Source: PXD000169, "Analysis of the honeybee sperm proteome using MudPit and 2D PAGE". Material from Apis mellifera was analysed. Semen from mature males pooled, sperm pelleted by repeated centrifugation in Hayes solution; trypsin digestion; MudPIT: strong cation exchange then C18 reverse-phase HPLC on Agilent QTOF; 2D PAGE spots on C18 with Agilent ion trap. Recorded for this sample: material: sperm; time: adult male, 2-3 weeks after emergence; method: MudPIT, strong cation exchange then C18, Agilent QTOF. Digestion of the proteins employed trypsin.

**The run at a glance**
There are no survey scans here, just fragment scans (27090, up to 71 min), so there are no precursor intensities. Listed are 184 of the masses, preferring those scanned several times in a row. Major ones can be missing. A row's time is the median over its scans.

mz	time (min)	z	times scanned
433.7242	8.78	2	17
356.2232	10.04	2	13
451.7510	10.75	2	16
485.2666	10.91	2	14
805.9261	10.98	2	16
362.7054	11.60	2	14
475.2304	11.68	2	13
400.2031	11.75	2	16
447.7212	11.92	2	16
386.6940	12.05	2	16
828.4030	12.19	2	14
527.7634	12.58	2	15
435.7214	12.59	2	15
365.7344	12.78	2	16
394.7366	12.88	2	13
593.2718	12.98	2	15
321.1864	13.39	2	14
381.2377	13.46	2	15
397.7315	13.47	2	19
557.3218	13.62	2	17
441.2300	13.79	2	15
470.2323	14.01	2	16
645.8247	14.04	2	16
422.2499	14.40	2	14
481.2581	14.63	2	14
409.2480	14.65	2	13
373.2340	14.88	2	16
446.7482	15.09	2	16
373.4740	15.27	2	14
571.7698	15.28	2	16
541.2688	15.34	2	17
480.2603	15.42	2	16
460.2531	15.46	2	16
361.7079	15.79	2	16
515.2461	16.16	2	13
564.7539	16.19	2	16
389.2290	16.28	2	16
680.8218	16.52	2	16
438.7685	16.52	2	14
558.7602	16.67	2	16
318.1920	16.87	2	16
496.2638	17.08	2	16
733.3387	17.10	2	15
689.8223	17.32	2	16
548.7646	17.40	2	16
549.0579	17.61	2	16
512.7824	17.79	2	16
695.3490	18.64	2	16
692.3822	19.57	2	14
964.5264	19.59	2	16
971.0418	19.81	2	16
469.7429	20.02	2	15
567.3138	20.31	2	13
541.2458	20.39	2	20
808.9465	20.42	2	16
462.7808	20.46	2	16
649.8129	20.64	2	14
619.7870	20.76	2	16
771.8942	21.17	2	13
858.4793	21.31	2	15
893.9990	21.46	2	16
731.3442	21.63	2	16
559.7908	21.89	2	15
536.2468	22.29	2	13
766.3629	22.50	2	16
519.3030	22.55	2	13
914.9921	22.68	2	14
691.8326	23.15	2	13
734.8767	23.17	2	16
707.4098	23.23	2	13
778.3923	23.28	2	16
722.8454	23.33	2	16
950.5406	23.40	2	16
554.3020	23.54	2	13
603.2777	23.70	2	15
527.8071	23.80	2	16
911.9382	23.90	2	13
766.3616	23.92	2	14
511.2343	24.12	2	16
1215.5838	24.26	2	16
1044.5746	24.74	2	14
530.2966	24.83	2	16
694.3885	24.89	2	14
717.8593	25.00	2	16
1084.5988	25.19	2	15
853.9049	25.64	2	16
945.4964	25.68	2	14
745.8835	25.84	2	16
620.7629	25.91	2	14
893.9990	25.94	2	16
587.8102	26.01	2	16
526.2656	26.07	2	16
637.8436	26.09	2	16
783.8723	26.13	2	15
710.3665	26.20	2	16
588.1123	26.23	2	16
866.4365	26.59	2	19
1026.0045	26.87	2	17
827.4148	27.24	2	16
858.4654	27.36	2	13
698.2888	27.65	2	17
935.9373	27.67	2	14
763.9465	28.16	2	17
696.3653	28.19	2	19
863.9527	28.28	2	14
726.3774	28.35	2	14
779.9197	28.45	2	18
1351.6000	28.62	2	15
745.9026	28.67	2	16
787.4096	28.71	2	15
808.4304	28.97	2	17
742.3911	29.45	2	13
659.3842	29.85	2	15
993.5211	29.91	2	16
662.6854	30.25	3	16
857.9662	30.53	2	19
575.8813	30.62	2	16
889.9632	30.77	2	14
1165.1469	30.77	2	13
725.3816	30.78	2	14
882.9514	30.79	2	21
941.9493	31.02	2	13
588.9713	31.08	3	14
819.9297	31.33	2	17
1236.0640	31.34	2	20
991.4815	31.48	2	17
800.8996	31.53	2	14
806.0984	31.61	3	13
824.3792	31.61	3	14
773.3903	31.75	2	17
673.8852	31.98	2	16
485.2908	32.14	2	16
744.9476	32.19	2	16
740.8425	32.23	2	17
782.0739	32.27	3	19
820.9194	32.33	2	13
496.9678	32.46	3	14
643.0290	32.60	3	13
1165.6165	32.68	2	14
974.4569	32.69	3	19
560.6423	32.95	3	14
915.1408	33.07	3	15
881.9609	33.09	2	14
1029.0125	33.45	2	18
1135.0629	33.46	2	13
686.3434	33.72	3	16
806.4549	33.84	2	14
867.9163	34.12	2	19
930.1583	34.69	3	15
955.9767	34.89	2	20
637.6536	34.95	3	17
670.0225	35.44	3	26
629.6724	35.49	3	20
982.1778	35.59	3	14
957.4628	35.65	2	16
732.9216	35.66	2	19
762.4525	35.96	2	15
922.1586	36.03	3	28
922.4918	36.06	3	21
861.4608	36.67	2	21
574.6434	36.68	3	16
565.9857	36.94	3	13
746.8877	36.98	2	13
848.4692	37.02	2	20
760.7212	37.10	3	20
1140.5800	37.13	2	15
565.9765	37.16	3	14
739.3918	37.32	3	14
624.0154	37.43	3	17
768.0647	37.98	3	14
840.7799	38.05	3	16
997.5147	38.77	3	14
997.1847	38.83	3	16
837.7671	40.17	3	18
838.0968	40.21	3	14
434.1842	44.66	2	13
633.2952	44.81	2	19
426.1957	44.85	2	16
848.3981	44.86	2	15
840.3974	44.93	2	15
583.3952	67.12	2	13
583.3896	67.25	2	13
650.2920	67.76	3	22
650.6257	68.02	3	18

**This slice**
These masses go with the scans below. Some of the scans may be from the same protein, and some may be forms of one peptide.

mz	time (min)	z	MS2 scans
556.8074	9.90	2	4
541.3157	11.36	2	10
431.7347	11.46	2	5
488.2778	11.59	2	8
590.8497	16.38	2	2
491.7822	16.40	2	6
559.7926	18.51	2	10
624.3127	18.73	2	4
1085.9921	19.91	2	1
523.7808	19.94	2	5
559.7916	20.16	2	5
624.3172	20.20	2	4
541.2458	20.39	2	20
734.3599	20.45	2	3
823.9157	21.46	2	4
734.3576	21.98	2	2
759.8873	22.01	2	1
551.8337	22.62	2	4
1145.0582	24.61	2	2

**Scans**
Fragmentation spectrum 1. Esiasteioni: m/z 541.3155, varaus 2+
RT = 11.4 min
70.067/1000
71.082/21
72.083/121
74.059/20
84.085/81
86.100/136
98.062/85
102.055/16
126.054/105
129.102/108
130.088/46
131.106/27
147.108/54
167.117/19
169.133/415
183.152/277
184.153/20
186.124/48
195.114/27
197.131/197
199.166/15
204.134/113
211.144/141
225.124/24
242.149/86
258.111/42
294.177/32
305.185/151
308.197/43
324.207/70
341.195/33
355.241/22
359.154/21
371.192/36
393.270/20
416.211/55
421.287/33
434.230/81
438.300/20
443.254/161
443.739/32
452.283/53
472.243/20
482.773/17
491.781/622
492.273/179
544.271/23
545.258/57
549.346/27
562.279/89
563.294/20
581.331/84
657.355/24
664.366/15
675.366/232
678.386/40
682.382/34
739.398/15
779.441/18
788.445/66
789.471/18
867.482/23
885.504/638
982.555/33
Proposed sequence: VPPILQETGK
Match confidence: confident, 99%
Labelled peaks:
70.067 P immonium
72.083 V immonium
74.059 T immonium
102.055 E immonium
129.102 y1-H2O
130.088 y1-NH3
147.108 y1
167.117 int(PP-CO)
169.133 a2
183.152 int(PI-CO)
184.153 int(PI-CO) isotope
186.124 y2-H2O
195.114 int(PP)
197.131 b2
204.134 y2
211.144 int(PI)
242.149 int(LQ)
258.111 int(QE)
294.177 b3
305.185 y3
308.197 int(PPI)
359.154 int(QET)
371.192 int(LQE)
416.211 y4-H2O
434.230 y4
443.254 y8++
452.283 int(PILQ)
472.243 int(LQET)
482.773 y9-H2O++
491.781 y9++
544.271 y5-H2O
545.258 y5-NH3
549.346 int(PPILQ)
562.279 y5
581.331 int(PILQE)
657.355 y6-H2O
675.366 y6
678.386 int(PPILQE)
682.382 int(PILQET)
788.445 y7
867.482 y8-H2O
885.504 y8
982.555 y9

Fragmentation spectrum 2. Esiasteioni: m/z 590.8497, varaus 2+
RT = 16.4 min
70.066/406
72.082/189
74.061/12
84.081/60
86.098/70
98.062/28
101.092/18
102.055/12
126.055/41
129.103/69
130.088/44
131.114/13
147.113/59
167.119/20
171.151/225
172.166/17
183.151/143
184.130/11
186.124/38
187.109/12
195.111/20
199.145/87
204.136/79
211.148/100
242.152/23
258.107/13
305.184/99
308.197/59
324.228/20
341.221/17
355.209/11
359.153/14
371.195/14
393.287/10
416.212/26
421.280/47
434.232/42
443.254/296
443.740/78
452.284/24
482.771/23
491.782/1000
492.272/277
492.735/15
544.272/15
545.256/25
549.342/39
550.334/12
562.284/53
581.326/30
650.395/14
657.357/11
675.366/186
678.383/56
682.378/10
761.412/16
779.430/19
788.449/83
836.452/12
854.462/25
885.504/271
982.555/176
Relative to scan 1, the neutral mass is about 99.07 Da heavier. Shared peaks include that scan's y4, y5, y6, y7, y8, y8++, y9 and y9++.
Proposed sequence: VVPPILQETGK
Match confidence: confident, 99%
Labelled peaks:
70.066 P immonium
72.082 V immonium
74.061 T immonium
84.081 K-NH3 immonium
86.098 L/I immonium
102.055 E immonium
129.103 y1-H2O
130.088 y1-NH3
147.113 y1
167.119 int(PP-CO)
171.151 a2
183.151 int(PI-CO)
186.124 y2-H2O
187.109 y2-NH3
195.111 int(PP)
199.145 b2
204.136 y2
211.148 int(PI)
242.152 int(LQ)
258.107 int(QE)
305.184 y3
308.197 int(PPI)
324.228 int(PIL)
359.153 int(QET)
371.195 int(LQE)
416.212 y4-H2O
421.280 int(PPIL)
434.232 y4
443.254 y8++
452.284 int(PILQ)
482.771 y9-H2O++
491.782 y9++
544.272 y5-H2O
545.256 y5-NH3
549.342 int(PPILQ)
562.284 y5
581.326 int(PILQE)
657.357 y6-H2O
675.366 y6
678.383 int(PPILQE)
682.378 int(PILQET)
788.449 y7
885.504 y8
982.555 y9

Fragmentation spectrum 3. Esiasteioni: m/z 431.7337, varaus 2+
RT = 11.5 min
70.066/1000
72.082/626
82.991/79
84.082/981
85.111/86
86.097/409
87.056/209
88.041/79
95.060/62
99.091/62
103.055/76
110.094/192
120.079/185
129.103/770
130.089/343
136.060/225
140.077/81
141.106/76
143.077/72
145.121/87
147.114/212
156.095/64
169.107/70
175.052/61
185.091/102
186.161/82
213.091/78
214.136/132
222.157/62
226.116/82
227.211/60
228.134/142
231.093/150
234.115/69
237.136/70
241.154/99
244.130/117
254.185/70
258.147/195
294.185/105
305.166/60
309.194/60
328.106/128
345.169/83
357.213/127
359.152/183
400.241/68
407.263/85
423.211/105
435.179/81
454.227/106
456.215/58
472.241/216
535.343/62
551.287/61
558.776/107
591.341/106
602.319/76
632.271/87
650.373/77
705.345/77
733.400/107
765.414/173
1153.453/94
Proposed sequence: PDDKLFK
Match confidence: confident, 99%
Labelled peaks:
70.066 P immonium
84.082 K-NH3 immonium
86.097 L/I immonium
88.041 D immonium
120.079 F immonium
129.103 y1-H2O
130.089 y1-NH3
147.114 y1
185.091 a2
213.091 b2
294.185 y2
328.106 b3
357.213 int(DKL)
359.152 int(DDK)
407.263 y3
423.211 precursor-NH3++
456.215 b4
472.241 int(DDKL)
535.343 y4
551.287 b5-H2O
650.373 y5
765.414 y6

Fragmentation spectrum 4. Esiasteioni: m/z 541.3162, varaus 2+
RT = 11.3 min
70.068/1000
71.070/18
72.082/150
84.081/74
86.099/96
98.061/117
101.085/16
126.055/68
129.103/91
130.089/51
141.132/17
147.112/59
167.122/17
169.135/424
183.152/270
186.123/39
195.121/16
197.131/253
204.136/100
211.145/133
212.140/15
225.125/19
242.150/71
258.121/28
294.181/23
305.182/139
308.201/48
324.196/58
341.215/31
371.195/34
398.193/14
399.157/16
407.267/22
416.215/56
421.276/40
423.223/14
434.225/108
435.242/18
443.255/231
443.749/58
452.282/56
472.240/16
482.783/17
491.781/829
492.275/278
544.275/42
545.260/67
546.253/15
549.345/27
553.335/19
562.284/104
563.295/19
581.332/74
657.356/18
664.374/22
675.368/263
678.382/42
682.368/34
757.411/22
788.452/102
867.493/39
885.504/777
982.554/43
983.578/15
Same precursor as scan 1 and at about the same time. Recurring here: that scan's y4, y5, y6, y7, y8, y8++, y9 and y9++.
Proposed sequence: VPPILQETGK
Match confidence: confident, 99%
Labelled peaks:
72.082 V immonium
84.081 K-NH3 immonium
129.103 y1-H2O
147.112 y1
169.135 a2
183.152 int(PI-CO)
186.123 y2-H2O
197.131 b2
204.136 y2
211.145 int(PI)
242.150 int(LQ)
294.181 b3
305.182 y3
308.201 int(PPI)
371.195 int(LQE)
407.267 b4
416.215 y4-H2O
421.276 int(PPIL)
434.225 y4
443.255 y8++
452.282 int(PILQ)
472.240 int(LQET)
491.781 y9++
492.275 y9++ isotope
544.275 y5-H2O
545.260 y5-NH3
549.345 int(PPILQ)
562.284 y5
563.295 y5 isotope
581.332 int(PILQE)
657.356 y6-H2O
675.368 y6
678.382 int(PPILQE)
682.368 int(PILQET)
788.452 y7
867.493 y8-H2O
885.504 y8
982.554 y9

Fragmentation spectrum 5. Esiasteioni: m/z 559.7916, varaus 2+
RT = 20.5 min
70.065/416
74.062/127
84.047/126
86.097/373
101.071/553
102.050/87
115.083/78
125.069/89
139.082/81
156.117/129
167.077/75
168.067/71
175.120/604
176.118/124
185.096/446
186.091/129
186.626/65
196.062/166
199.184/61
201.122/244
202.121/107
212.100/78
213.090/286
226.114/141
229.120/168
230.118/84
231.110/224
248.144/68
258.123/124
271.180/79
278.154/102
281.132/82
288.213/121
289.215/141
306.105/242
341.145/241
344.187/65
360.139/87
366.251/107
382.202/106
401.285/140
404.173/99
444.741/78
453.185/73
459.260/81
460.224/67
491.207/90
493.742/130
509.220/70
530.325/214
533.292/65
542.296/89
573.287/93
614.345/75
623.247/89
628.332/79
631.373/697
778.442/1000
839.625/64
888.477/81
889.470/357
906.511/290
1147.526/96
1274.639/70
Proposed sequence: DPQFTELLR
Match confidence: confident, 99%
Labelled peaks:
70.065 P immonium
74.062 T immonium
84.047 E-H2O immonium
86.097 L/I immonium
101.071 Q immonium
175.120 y1
185.096 a2
213.090 b2
226.114 int(PQ)
271.180 y2-NH3
288.213 y2
341.145 b3
344.187 int(TEL)
401.285 y3
444.741 y7-H2O++
530.325 y4
614.345 y5-NH3
631.373 y5
778.442 y6
888.477 y7-H2O
889.470 y7-NH3
906.511 y7

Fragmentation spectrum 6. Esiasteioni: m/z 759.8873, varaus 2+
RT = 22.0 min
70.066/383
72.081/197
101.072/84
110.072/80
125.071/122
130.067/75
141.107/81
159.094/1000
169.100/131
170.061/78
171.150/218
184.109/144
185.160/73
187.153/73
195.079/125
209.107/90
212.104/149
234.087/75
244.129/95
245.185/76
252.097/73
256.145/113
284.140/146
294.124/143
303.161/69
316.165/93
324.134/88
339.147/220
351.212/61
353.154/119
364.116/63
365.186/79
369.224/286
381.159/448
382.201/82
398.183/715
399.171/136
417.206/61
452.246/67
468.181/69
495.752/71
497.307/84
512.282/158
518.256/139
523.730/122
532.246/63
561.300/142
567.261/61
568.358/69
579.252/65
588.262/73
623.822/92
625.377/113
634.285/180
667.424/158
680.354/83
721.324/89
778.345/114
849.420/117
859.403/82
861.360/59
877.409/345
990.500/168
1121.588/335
Proposed sequence: NPWPNVDAHSGVLL
Match confidence: likely, 75%
Labelled peaks:
70.066 P immonium
72.081 V immonium
110.072 H immonium
159.094 W immonium
184.109 a2
195.079 b2-NH3
209.107 int(AH)
212.104 b2
244.129 int(SGV)
245.185 y2
256.145 int(PW-CO)
284.140 int(PW)
324.134 int(DAH)
353.154 int(AHSG)
381.159 b3-NH3
398.183 b3
561.300 y11++
579.252 b11-H2O++
588.262 b11++
625.377 y6
634.285 int(PNVDAH)
1121.588 y11

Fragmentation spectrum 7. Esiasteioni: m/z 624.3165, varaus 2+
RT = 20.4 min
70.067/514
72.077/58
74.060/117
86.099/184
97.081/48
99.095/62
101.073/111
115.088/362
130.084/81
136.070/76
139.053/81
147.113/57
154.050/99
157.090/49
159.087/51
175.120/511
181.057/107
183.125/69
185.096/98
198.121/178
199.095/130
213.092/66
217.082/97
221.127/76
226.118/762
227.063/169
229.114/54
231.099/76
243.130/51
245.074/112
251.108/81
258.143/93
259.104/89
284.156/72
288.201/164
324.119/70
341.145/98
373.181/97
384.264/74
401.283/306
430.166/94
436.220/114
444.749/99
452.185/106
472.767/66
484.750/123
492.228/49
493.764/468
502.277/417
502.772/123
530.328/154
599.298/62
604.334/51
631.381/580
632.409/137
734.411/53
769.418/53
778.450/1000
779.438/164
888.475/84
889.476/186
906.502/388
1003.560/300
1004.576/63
Against scan 5, this peptide measures about 129.05 Da heavier. Shared peaks include that scan's y1, y3, y4, y5, y6 and y7.
Proposed sequence: EDPQFTELLR
Match confidence: confident, 99%
Labelled peaks:
70.067 P immonium
74.060 T immonium
86.099 L/I immonium
101.073 Q immonium
175.120 y1
198.121 int(PQ-CO)
217.082 a2
226.118 int(PQ)
227.063 b2-H2O
231.099 int(TE)
243.130 int(EL)
245.074 b2
288.201 y2
324.119 b3-H2O
341.145 int(DPQ)
373.181 int(PQF)
384.264 y3-NH3
401.283 y3
444.749 y7-H2O++
452.185 b4-H2O
493.764 y8-NH3++
502.277 y8++
502.772 y8++ isotope
530.328 y4
631.381 y5
778.450 y6
888.475 y7-H2O
889.476 y7-NH3
906.502 y7
1003.560 y8
1004.576 y8 isotope

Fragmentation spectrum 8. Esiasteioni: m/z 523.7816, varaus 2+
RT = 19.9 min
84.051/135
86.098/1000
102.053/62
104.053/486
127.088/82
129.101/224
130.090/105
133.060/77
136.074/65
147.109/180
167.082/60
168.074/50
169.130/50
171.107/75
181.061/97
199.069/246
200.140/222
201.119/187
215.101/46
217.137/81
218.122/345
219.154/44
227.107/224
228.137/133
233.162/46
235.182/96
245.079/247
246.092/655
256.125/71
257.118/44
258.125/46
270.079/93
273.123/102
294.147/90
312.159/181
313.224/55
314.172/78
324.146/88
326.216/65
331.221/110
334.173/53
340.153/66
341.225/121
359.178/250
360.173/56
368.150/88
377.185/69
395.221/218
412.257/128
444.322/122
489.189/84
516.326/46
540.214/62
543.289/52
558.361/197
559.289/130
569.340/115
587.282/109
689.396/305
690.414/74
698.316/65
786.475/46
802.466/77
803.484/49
Proposed sequence: EDIMNLIAK
Match confidence: confident, 99%
Labelled peaks:
86.098 L/I immonium
102.053 a1
104.053 M immonium
129.101 y1-H2O
130.090 y1-NH3
147.109 y1
200.140 y2-H2O
201.119 y2-NH3
245.079 b2
313.224 y3-H2O
331.221 y3
340.153 b3-H2O
444.322 y4
489.189 b4
558.361 y5
689.396 y6
698.316 b6-H2O
802.466 y7

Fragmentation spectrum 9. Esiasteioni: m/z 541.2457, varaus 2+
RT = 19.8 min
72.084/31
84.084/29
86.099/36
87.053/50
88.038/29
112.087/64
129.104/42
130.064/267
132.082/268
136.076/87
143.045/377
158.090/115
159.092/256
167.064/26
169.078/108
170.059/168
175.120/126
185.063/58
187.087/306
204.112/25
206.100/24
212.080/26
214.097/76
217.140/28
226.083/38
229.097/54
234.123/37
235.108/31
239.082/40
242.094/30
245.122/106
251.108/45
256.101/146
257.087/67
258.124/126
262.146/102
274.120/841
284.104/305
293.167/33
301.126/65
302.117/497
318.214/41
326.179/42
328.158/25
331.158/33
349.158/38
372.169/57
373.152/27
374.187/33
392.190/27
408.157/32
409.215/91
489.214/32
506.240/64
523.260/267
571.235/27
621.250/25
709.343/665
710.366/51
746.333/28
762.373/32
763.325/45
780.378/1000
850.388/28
Proposed sequence: DWAWNFSR
Match confidence: confident, 99%
Labelled peaks:
87.053 N immonium
88.038 a1
112.087 R-NH3 immonium
158.090 y1-NH3
159.092 W immonium
175.120 y1
235.108 int(FS)
245.122 y2-NH3
258.124 int(WA)
262.146 y2
274.120 a2
284.104 b2-H2O
301.126 int(WN)
302.117 b2
372.169 int(AWN)
373.152 b3
392.190 y3-NH3
409.215 y3
506.240 y4-NH3
523.260 y4
709.343 y5
762.373 y6-H2O
780.378 y6

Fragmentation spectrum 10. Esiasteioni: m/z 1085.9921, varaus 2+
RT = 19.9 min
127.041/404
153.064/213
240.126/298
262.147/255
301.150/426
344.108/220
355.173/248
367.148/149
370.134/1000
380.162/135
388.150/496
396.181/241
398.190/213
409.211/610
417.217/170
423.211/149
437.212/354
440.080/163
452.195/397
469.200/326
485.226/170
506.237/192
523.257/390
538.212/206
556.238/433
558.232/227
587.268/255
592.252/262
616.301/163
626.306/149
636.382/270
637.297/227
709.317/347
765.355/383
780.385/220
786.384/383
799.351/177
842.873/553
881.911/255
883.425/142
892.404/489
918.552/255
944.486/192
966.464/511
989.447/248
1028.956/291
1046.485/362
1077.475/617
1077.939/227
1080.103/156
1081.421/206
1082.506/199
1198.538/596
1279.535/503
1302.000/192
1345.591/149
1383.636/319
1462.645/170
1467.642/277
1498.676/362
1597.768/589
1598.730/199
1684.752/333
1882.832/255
Relative to scan 9, the neutral mass is about 1089.49 Da heavier. The peaks in common include scan 9's y2, y3, y4 and y6. Shifted by that mass: that scan's b3 to 1462.645 (b14 here).
Proposed sequence: DGNTVSVDSSKDWAWNFSR
Match confidence: confident, 99%
Labelled peaks:
262.147 y2
370.134 b4-H2O
388.150 b4
409.211 y3
469.200 b5-H2O
506.237 y4-NH3
523.257 y4
556.238 b6-H2O
709.317 y5
780.385 y6
799.351 y13++
842.873 y14++
881.911 b16++
883.425 y15-H2O++
892.404 y15++
966.464 y7
1077.475 precursor-NH3++
1279.535 y10-NH3
1383.636 y11
1462.645 b14
1498.676 y12
1597.768 y13
1684.752 y14

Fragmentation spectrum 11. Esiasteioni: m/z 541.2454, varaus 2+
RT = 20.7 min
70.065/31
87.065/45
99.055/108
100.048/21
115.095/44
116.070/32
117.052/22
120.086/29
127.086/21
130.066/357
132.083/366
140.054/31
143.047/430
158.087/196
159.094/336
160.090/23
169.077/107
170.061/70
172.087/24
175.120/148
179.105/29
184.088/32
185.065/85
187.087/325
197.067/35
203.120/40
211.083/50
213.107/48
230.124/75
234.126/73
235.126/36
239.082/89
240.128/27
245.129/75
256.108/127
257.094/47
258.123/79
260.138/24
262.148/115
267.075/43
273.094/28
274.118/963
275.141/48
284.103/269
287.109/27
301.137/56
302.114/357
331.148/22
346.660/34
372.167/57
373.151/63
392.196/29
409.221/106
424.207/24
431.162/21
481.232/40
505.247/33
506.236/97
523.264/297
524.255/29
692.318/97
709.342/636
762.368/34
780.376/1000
The same precursor as scan 9. The peaks in common include scan 9's b2, b3, y1, y2, y3, y4, y5 and y6.
Proposed sequence: DWAWNFSR
Match confidence: confident, 99%
Labelled peaks:
159.094 W immonium
175.120 y1
230.124 int(WA-CO)
245.129 y2-NH3
258.123 int(WA)
262.148 y2
274.118 a2
284.103 b2-H2O
302.114 b2
346.660 y5-NH3++
372.167 int(AWN)
373.151 b3
392.196 y3-NH3
409.221 y3
505.247 y4-H2O
506.236 y4-NH3
523.264 y4
692.318 y5-NH3
709.342 y5
762.368 y6-H2O
780.376 y6

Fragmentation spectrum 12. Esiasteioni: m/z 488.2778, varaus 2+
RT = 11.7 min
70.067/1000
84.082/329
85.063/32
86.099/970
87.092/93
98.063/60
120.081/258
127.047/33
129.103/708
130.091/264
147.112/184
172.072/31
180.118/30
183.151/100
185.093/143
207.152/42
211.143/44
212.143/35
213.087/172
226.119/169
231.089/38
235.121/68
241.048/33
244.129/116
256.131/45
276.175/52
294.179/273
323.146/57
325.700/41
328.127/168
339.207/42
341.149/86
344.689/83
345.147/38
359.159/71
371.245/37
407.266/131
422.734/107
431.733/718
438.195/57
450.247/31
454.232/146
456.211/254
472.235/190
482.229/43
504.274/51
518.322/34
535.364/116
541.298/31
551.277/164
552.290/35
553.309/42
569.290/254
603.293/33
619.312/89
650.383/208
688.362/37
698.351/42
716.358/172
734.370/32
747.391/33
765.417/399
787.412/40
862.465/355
Relative to scan 3, this peptide measures about 113.09 Da heavier. Recurring here: scan 3's y1, y2, y3, y5 and y6. Moved by the same mass: that scan's b4 to 569.290 (b5 here).
Proposed sequence: LPDDKLFK
Match confidence: confident, 99%
Labelled peaks:
70.067 P immonium
84.082 K-NH3 immonium
86.099 L/I immonium
120.081 F immonium
129.103 y1-H2O
147.112 y1
183.151 a2
185.093 int(PD-CO)
211.143 b2
213.087 int(PD)
244.129 int(DK)
294.179 y2
325.700 y5++
359.159 int(DDK)
407.266 y3
422.734 y7-H2O++
431.733 y7++
456.211 int(PDDK)
472.235 int(DDKL)
504.274 int(DKLF)
518.322 y4-NH3
535.364 y4
541.298 a5
551.277 b5-H2O
552.290 b5-H2O isotope
569.290 b5
650.383 y5
716.358 int(PDDKLF)
747.391 y6-H2O
765.417 y6
862.465 y7

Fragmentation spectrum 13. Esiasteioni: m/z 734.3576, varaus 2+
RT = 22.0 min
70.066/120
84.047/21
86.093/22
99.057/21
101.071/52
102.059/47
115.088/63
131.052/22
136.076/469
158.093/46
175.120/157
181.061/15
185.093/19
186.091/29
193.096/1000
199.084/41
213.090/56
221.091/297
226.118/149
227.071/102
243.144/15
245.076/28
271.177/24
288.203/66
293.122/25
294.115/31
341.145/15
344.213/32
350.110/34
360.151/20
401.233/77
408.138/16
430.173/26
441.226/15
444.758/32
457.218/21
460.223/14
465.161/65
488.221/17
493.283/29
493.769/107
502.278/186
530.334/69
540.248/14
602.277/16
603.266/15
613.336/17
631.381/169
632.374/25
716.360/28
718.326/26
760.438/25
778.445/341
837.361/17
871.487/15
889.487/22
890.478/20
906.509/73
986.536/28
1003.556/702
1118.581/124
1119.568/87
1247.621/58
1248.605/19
Compared with scan 7, this peptide measures about 220.08 Da heavier. Shared peaks include that scan's y1, y2, y4, y5, y6, y7, y8 and y8++. Moved by the same mass: scan 7's b2 to 465.161 (b4 here).
Proposed sequence: GYEDPQFTELLR
Match confidence: confident, 99%
Labelled peaks:
70.066 P immonium
84.047 E-H2O immonium
101.071 Q immonium
136.076 Y immonium
158.093 y1-NH3
175.120 y1
185.093 int(DP-CO)
193.096 a2
213.090 int(DP)
221.091 b2
226.118 int(PQ)
245.076 int(ED)
271.177 y2-NH3
288.203 y2
341.145 int(DPQ)
408.138 int(YED)
444.758 y7-H2O++
465.161 b4
488.221 int(DPQF)
493.283 y8-H2O++
493.769 y8-NH3++
502.278 y8++
530.334 y4
631.381 y5
632.374 y5 isotope
716.360 int(PQFTEL)
760.438 y6-H2O
778.445 y6
837.361 b7
889.487 y7-NH3
890.478 y7-NH3 isotope
906.509 y7
986.536 y8-NH3
1003.556 y8
1118.581 y9
1119.568 y9 isotope
1247.621 y10
1248.605 y10 isotope

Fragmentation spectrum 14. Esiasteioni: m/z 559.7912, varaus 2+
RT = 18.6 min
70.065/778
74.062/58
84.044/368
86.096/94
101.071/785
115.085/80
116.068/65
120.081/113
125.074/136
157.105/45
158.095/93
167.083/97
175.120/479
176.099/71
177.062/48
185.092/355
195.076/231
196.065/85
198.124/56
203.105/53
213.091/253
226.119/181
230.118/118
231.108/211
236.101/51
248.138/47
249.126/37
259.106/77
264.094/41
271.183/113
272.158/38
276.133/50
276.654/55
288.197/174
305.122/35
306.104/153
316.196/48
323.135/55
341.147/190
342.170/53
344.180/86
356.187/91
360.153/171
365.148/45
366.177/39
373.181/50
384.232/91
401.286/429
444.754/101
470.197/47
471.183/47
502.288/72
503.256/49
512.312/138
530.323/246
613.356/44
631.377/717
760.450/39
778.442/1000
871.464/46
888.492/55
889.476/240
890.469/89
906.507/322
Same precursor as scan 5, but 2 min earlier. The peaks in common include scan 5's b2, b3, y1, y3, y4, y5, y6 and y7.
Proposed sequence: DPQFTELLR
Match confidence: confident, 99%
Labelled peaks:
70.065 P immonium
74.062 T immonium
84.044 E-H2O immonium
86.096 L/I immonium
101.071 Q immonium
120.081 F immonium
158.095 y1-NH3
175.120 y1
185.092 a2
195.076 b2-H2O
198.124 int(PQ-CO)
213.091 b2
226.119 int(PQ)
248.138 int(QF-CO)
249.126 int(FT)
271.183 y2-NH3
276.133 int(QF)
288.197 y2
316.196 y5++
323.135 b3-H2O
341.147 b3
344.180 int(TEL)
401.286 y3
444.754 y7-H2O++
470.197 b4-H2O
471.183 b4-NH3
502.288 y8++
512.312 y4-H2O
530.323 y4
613.356 y5-H2O
631.377 y5
760.450 y6-H2O
778.442 y6
888.492 y7-H2O
889.476 y7-NH3
890.469 y7-NH3 isotope
906.507 y7

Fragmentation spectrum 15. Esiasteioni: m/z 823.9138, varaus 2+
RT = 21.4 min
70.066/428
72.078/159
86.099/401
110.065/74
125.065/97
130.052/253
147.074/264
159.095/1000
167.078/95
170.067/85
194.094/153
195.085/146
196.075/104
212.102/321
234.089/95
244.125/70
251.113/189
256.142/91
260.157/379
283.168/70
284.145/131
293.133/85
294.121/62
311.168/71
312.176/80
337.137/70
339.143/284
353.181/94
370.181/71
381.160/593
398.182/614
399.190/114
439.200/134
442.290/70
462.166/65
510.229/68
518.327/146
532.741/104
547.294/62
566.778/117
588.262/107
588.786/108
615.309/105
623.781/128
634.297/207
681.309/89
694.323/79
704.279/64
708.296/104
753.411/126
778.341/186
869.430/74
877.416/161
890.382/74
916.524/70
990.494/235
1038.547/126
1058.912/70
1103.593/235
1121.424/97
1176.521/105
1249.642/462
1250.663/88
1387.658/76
Proposed sequence: NPWPNVDAHSGVLLQ
Match confidence: confident, 99%
Labelled peaks:
70.066 P immonium
72.078 V immonium
86.099 L/I immonium
130.052 y1-NH3
147.074 y1
194.094 b2-H2O
212.102 b2
244.125 int(SGV)
260.157 y2
311.168 int(PNV)
370.181 a3
381.160 b3-NH3
398.182 b3
399.190 b3 isotope
588.262 b11++
634.297 int(PNVDAH)
694.323 b13++
753.411 y7
1038.547 y10
1249.642 y12
1250.663 y12 isotope
1387.658 b13

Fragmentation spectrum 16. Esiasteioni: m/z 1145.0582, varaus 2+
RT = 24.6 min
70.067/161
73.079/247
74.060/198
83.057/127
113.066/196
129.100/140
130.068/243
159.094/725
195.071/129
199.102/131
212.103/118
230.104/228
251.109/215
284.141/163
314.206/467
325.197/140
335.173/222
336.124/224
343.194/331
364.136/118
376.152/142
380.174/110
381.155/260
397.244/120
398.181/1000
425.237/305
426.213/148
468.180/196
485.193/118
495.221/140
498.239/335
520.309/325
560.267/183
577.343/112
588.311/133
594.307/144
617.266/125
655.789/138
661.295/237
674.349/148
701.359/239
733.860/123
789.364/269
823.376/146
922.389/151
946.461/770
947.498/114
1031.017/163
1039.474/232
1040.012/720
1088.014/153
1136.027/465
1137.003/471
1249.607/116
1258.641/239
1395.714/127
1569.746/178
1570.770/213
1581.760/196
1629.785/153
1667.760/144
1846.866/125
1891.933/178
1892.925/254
Compared with scan 15, the neutral mass is about 642.29 Da heavier. The peaks in common include scan 15's b2 and b3. Moved by the same mass: that scan's y1 to 789.364 (y6 here), y7 to 1395.714 (y12 here), y12 to 1891.933 (y17 here).
Proposed sequence: NPWPNVDAHSGVLLQYYGMK
Match confidence: confident, 99%
Labelled peaks:
70.067 P immonium
129.100 y1-H2O
159.094 W immonium
195.071 b2-NH3
212.103 b2
284.141 int(PW)
335.173 y3
380.174 b3-H2O
381.155 b3-NH3
398.181 b3
495.221 b4
498.239 y4
594.307 int(PWPNV)
661.295 y5
733.860 y13++
789.364 y6
823.376 b7
946.461 y17++
1031.017 y18-NH3++
1039.474 y18++
1088.014 y19++
1136.027 precursor-H2O++
1258.641 y11
1395.714 y12
1581.760 y14
1891.933 y17
1892.925 y17 isotope

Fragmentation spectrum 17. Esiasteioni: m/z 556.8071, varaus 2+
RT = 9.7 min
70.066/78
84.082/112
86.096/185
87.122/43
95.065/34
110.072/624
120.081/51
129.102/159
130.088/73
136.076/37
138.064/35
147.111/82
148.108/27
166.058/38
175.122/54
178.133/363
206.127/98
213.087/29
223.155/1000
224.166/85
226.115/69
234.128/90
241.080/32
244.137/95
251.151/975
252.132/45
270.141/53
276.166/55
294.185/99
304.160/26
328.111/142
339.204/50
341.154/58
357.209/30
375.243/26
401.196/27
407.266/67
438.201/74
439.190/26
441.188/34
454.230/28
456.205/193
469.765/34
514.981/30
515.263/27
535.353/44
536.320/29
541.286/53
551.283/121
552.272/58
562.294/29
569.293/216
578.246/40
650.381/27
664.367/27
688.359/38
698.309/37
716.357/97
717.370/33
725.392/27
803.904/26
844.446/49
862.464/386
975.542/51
Relative to scan 12, this peptide measures about 137.06 Da heavier. Shared peaks include that scan's y1, y2, y3, y4, y5 and y7.
Proposed sequence: HLPDDKLFK
Match confidence: confident, 99%
Labelled peaks:
70.066 P immonium
84.082 K-NH3 immonium
86.096 L/I immonium
110.072 H immonium
120.081 F immonium
129.102 y1-H2O
130.088 y1-NH3
147.111 y1
213.087 int(PD)
223.155 a2
251.151 b2
276.166 y2-H2O
294.185 y2
328.111 int(PDD)
357.209 int(DKL)
407.266 y3
441.188 int(LPDD)
456.205 int(PDDK)
535.353 y4
569.293 int(PDDKL)
578.246 b5
650.381 y5
688.359 b6-H2O
716.357 int(PDDKLF)
717.370 int(PDDKLF) isotope
844.446 y7-H2O
862.464 y7
975.542 y8

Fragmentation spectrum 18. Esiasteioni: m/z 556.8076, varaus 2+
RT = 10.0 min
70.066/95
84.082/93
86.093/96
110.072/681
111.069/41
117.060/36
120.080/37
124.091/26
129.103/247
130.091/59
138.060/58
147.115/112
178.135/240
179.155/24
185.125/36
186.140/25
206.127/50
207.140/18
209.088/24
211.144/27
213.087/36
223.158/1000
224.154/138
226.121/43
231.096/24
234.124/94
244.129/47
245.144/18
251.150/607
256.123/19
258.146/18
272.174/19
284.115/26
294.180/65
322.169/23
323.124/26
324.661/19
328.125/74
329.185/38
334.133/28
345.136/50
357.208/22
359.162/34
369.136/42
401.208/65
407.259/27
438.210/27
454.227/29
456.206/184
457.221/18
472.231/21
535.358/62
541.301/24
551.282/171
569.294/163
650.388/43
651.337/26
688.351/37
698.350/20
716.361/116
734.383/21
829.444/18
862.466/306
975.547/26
Same precursor as scan 17 and at about the same time. Shared peaks include scan 17's b2, y1, y2, y3, y4, y5, y7 and y8.
Proposed sequence: HLPDDKLFK
Match confidence: confident, 99%
Labelled peaks:
70.066 P immonium
84.082 K-NH3 immonium
110.072 H immonium
120.080 F immonium
129.103 y1-H2O
147.115 y1
211.144 int(LP)
213.087 int(PD)
223.158 a2
244.129 int(DK)
251.150 b2
294.180 y2
357.208 int(DKL)
407.259 y3
456.206 int(PDDK)
535.358 y4
569.294 int(PDDKL)
650.388 y5
688.351 b6-H2O
716.361 int(PDDKLF)
862.466 y7
975.547 y8

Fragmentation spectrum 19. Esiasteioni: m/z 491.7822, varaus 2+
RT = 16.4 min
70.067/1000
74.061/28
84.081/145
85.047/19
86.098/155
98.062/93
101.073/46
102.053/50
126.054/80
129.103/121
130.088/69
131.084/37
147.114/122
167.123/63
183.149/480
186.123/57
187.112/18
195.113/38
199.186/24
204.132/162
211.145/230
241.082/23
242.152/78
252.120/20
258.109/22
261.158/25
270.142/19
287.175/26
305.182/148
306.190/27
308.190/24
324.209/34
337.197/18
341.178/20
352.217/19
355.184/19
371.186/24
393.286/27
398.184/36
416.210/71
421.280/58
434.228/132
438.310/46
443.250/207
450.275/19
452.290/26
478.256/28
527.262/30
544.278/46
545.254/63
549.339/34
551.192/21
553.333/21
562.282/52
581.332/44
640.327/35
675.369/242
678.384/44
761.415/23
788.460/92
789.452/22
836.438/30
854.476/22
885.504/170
Against scan 1, this peptide measures about 99.07 Da lighter. Shared peaks include that scan's y2, y3, y4, y5, y6, y7, y8 and y8++. Moved by the same mass: scan 1's b3 to 195.113 (b2 here).
Proposed sequence: PPILQETGK
Match confidence: confident, 99%
Labelled peaks:
70.067 P immonium
74.061 T immonium
84.081 K-NH3 immonium
86.098 L/I immonium
101.073 Q immonium
102.053 E immonium
129.103 y1-H2O
130.088 y1-NH3
147.114 y1
183.149 int(PI-CO)
186.123 y2-H2O
187.112 y2-NH3
195.113 b2
204.132 y2
211.145 int(PI)
242.152 int(LQ)
258.109 int(QE)
287.175 y3-H2O
305.182 y3
306.190 y3 isotope
308.190 b3
393.286 a4
416.210 y4-H2O
421.280 b4
434.228 y4
443.250 y8++
452.290 int(PILQ)
544.278 y5-H2O
545.254 y5-NH3
549.339 b5
562.282 y5
581.332 int(PILQE)
675.369 y6
678.384 b6
761.415 b7-H2O
788.460 y7
789.452 y7 isotope
836.438 b8
885.504 y8

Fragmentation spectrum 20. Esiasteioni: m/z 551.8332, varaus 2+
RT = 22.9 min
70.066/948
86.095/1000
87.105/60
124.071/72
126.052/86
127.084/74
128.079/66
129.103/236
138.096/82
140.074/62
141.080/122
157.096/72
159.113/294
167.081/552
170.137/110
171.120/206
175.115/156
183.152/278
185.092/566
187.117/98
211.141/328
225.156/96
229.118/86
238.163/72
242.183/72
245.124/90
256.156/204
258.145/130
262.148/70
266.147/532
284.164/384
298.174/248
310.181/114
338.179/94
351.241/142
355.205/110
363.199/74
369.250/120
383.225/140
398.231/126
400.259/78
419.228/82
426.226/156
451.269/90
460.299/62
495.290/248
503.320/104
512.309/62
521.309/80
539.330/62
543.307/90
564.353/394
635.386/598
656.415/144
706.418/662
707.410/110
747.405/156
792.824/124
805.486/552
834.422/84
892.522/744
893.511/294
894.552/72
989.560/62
Proposed sequence: LPSVAAIIYR
Match confidence: confident, 99%
Labelled peaks:
70.066 P immonium
86.095 L/I immonium
157.096 int(PS-CO)
167.081 int(PS-H2O)
175.115 y1
183.152 a2
185.092 int(PS)
211.141 b2
258.145 int(SVA)
266.147 int(PSV-H2O)
284.164 int(PSV)
298.174 b3
338.179 y2
369.250 int(AAII)
426.226 int(PSVAA)
451.269 y3
495.290 y9++
521.309 b6-H2O
539.330 b6
543.307 precursor-NH3++
564.353 y4
635.386 y5
706.418 y6
707.410 y6 isotope
805.486 y7
892.522 y8
893.511 y8 isotope
989.560 y9

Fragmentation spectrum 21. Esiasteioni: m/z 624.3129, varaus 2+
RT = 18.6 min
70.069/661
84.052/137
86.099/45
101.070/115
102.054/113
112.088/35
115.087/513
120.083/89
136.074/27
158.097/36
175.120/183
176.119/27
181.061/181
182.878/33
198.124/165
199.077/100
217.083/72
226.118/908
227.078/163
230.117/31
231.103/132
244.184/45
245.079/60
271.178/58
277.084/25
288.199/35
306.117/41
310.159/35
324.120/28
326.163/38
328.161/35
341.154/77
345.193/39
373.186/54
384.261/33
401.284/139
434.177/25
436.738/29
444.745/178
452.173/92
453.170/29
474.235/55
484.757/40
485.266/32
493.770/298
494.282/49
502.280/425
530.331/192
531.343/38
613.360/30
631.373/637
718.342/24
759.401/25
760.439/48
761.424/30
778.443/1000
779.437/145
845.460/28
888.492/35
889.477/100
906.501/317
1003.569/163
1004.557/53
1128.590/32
Same precursor as scan 7, but 2 min earlier. Shared peaks include scan 7's y2, y3, y4, y5, y6, y7, y8 and y8++.
Proposed sequence: EDPQFTELLR
Match confidence: confident, 99%
Labelled peaks:
86.099 L/I immonium
101.070 Q immonium
102.054 a1
112.088 R-NH3 immonium
120.083 F immonium
158.097 y1-NH3
175.120 y1
198.124 int(PQ-CO)
217.083 a2
226.118 int(PQ)
245.079 b2
271.178 y2-NH3
288.199 y2
324.120 b3-H2O
373.186 int(PQF)
384.261 y3-NH3
401.284 y3
444.745 y7-H2O++
452.173 b4-H2O
453.170 b4-NH3
474.235 int(PQFT)
493.770 y8-NH3++
502.280 y8++
530.331 y4
531.343 y4 isotope
613.360 y5-H2O
631.373 y5
760.439 y6-H2O
761.424 y6-NH3
778.443 y6
779.437 y6 isotope
888.492 y7-H2O
889.477 y7-NH3
906.501 y7
1003.569 y8
1004.557 y8 isotope

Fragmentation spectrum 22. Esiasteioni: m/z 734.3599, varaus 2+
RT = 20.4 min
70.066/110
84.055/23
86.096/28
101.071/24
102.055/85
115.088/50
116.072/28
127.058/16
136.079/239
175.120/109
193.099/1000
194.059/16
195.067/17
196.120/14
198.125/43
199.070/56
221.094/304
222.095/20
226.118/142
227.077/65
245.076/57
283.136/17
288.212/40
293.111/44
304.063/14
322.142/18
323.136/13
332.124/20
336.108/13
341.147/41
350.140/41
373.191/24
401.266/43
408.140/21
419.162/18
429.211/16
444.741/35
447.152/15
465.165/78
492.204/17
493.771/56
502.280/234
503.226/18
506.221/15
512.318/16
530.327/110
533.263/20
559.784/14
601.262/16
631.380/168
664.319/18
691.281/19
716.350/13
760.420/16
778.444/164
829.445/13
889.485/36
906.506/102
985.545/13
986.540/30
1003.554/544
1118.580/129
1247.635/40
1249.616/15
The same precursor as scan 13, but 2 min earlier. Recurring here: scan 13's y4, y5, y6, y7, y8, y8++, y9 and y10.
Proposed sequence: GYEDPQFTELLR
Match confidence: confident, 99%
Labelled peaks:
70.066 P immonium
86.096 L/I immonium
101.071 Q immonium
102.055 E immonium
136.079 Y immonium
175.120 y1
193.099 a2
198.125 int(PQ-CO)
221.094 b2
222.095 b2 isotope
226.118 int(PQ)
245.076 int(ED)
288.212 y2
293.111 int(YE)
322.142 a3
332.124 b3-H2O
341.147 int(DPQ)
350.140 b3
373.191 int(PQF)
408.140 int(YED)
444.741 y7-H2O++
447.152 b4-H2O
465.165 b4
493.771 y8-NH3++
502.280 y8++
506.221 int(QFTE)
512.318 y4-H2O
530.327 y4
559.784 y9++
631.380 y5
760.420 y6-H2O
778.444 y6
889.485 y7-NH3
906.506 y7
985.545 y8-H2O
986.540 y8-NH3
1003.554 y8
1118.580 y9
1247.635 y10

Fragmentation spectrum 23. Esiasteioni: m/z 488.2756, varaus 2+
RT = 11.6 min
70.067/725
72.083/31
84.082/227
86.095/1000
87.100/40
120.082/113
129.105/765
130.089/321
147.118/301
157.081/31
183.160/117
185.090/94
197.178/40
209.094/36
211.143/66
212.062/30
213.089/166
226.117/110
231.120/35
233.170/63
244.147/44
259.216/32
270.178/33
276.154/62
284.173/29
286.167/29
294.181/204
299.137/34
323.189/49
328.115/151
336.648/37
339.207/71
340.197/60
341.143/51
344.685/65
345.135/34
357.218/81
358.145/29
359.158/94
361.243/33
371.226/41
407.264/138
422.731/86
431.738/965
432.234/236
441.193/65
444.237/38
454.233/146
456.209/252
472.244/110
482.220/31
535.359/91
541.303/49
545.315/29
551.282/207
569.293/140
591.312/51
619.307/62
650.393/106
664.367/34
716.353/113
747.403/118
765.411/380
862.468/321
Same precursor as scan 12 and at about the same time. Shared peaks include that scan's b5, y2, y3, y4, y5, y6, y7 and y7++.
Proposed sequence: LPDDKLFK
Match confidence: confident, 99%
Labelled peaks:
70.067 P immonium
84.082 K-NH3 immonium
86.095 L/I immonium
87.100 L/I immonium isotope
120.082 F immonium
129.105 y1-H2O
130.089 y1-NH3
185.090 int(PD-CO)
211.143 b2
213.089 int(PD)
294.181 y2
328.115 int(PDD)
357.218 int(DKL)
359.158 int(DDK)
407.264 y3
422.731 y7-H2O++
431.738 y7++
432.234 y7++ isotope
441.193 b4
456.209 int(PDDK)
472.244 int(DDKL)
535.359 y4
541.303 a5
551.282 b5-H2O
569.293 b5
650.393 y5
664.367 b6-H2O
716.353 int(PDDKLF)
747.403 y6-H2O
765.411 y6
862.468 y7

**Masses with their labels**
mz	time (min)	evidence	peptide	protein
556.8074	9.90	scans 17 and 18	HLPDDKLFK	Citrate synthase (A0A7M7R5Z7)
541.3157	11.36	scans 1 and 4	VPPILQETGK	Citrate synthase (A0A7M7R5Z7)
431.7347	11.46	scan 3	PDDKLFK	Citrate synthase (A0A7M7R5Z7)
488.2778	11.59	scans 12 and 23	LPDDKLFK	Citrate synthase (A0A7M7R5Z7)
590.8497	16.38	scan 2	VVPPILQETGK	Citrate synthase (A0A7M7R5Z7)
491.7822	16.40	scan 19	PPILQETGK	Citrate synthase (A0A7M7R5Z7)
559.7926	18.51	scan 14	DPQFTELLR	Citrate synthase (A0A7M7R5Z7)
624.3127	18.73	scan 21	EDPQFTELLR	Citrate synthase (A0A7M7R5Z7)
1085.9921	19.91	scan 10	DGNTVSVDSSKDWAWNFSR	Citrate synthase (A0A7M7R5Z7)
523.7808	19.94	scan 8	EDIMNLIAK	Citrate synthase (A0A7M7R5Z7)
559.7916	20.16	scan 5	DPQFTELLR	Citrate synthase (A0A7M7R5Z7)
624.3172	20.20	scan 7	EDPQFTELLR	Citrate synthase (A0A7M7R5Z7)
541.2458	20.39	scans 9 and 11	DWAWNFSR	Citrate synthase (A0A7M7R5Z7)
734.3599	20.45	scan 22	GYEDPQFTELLR	Citrate synthase (A0A7M7R5Z7)
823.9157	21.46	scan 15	NPWPNVDAHSGVLLQ	Citrate synthase (A0A7M7R5Z7)
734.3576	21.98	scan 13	GYEDPQFTELLR	Citrate synthase (A0A7M7R5Z7)
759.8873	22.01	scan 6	NPWPNVDAHSGVLL (uncertain)	Citrate synthase (A0A7M7R5Z7), if the peptide is right
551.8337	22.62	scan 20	LPSVAAIIYR	Citrate synthase (A0A7M7R5Z7)
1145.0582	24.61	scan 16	NPWPNVDAHSGVLLQYYGMK	Citrate synthase (A0A7M7R5Z7)

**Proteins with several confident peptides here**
- Scans 1, 2, 3, 4, 5, 7, 8, 9, 10, 11, 12, 13, 14, 15, 16, 17, 18, 19, 20, 21, 22 and 23: 15 peptides of Citrate synthase (410059, A0A7M7R5Z7). These scans cover residues 200-218, 223-241, 244-255, 366-374, 382-392 and 395-414 of its 462 residues. Scan 6 may belong here too.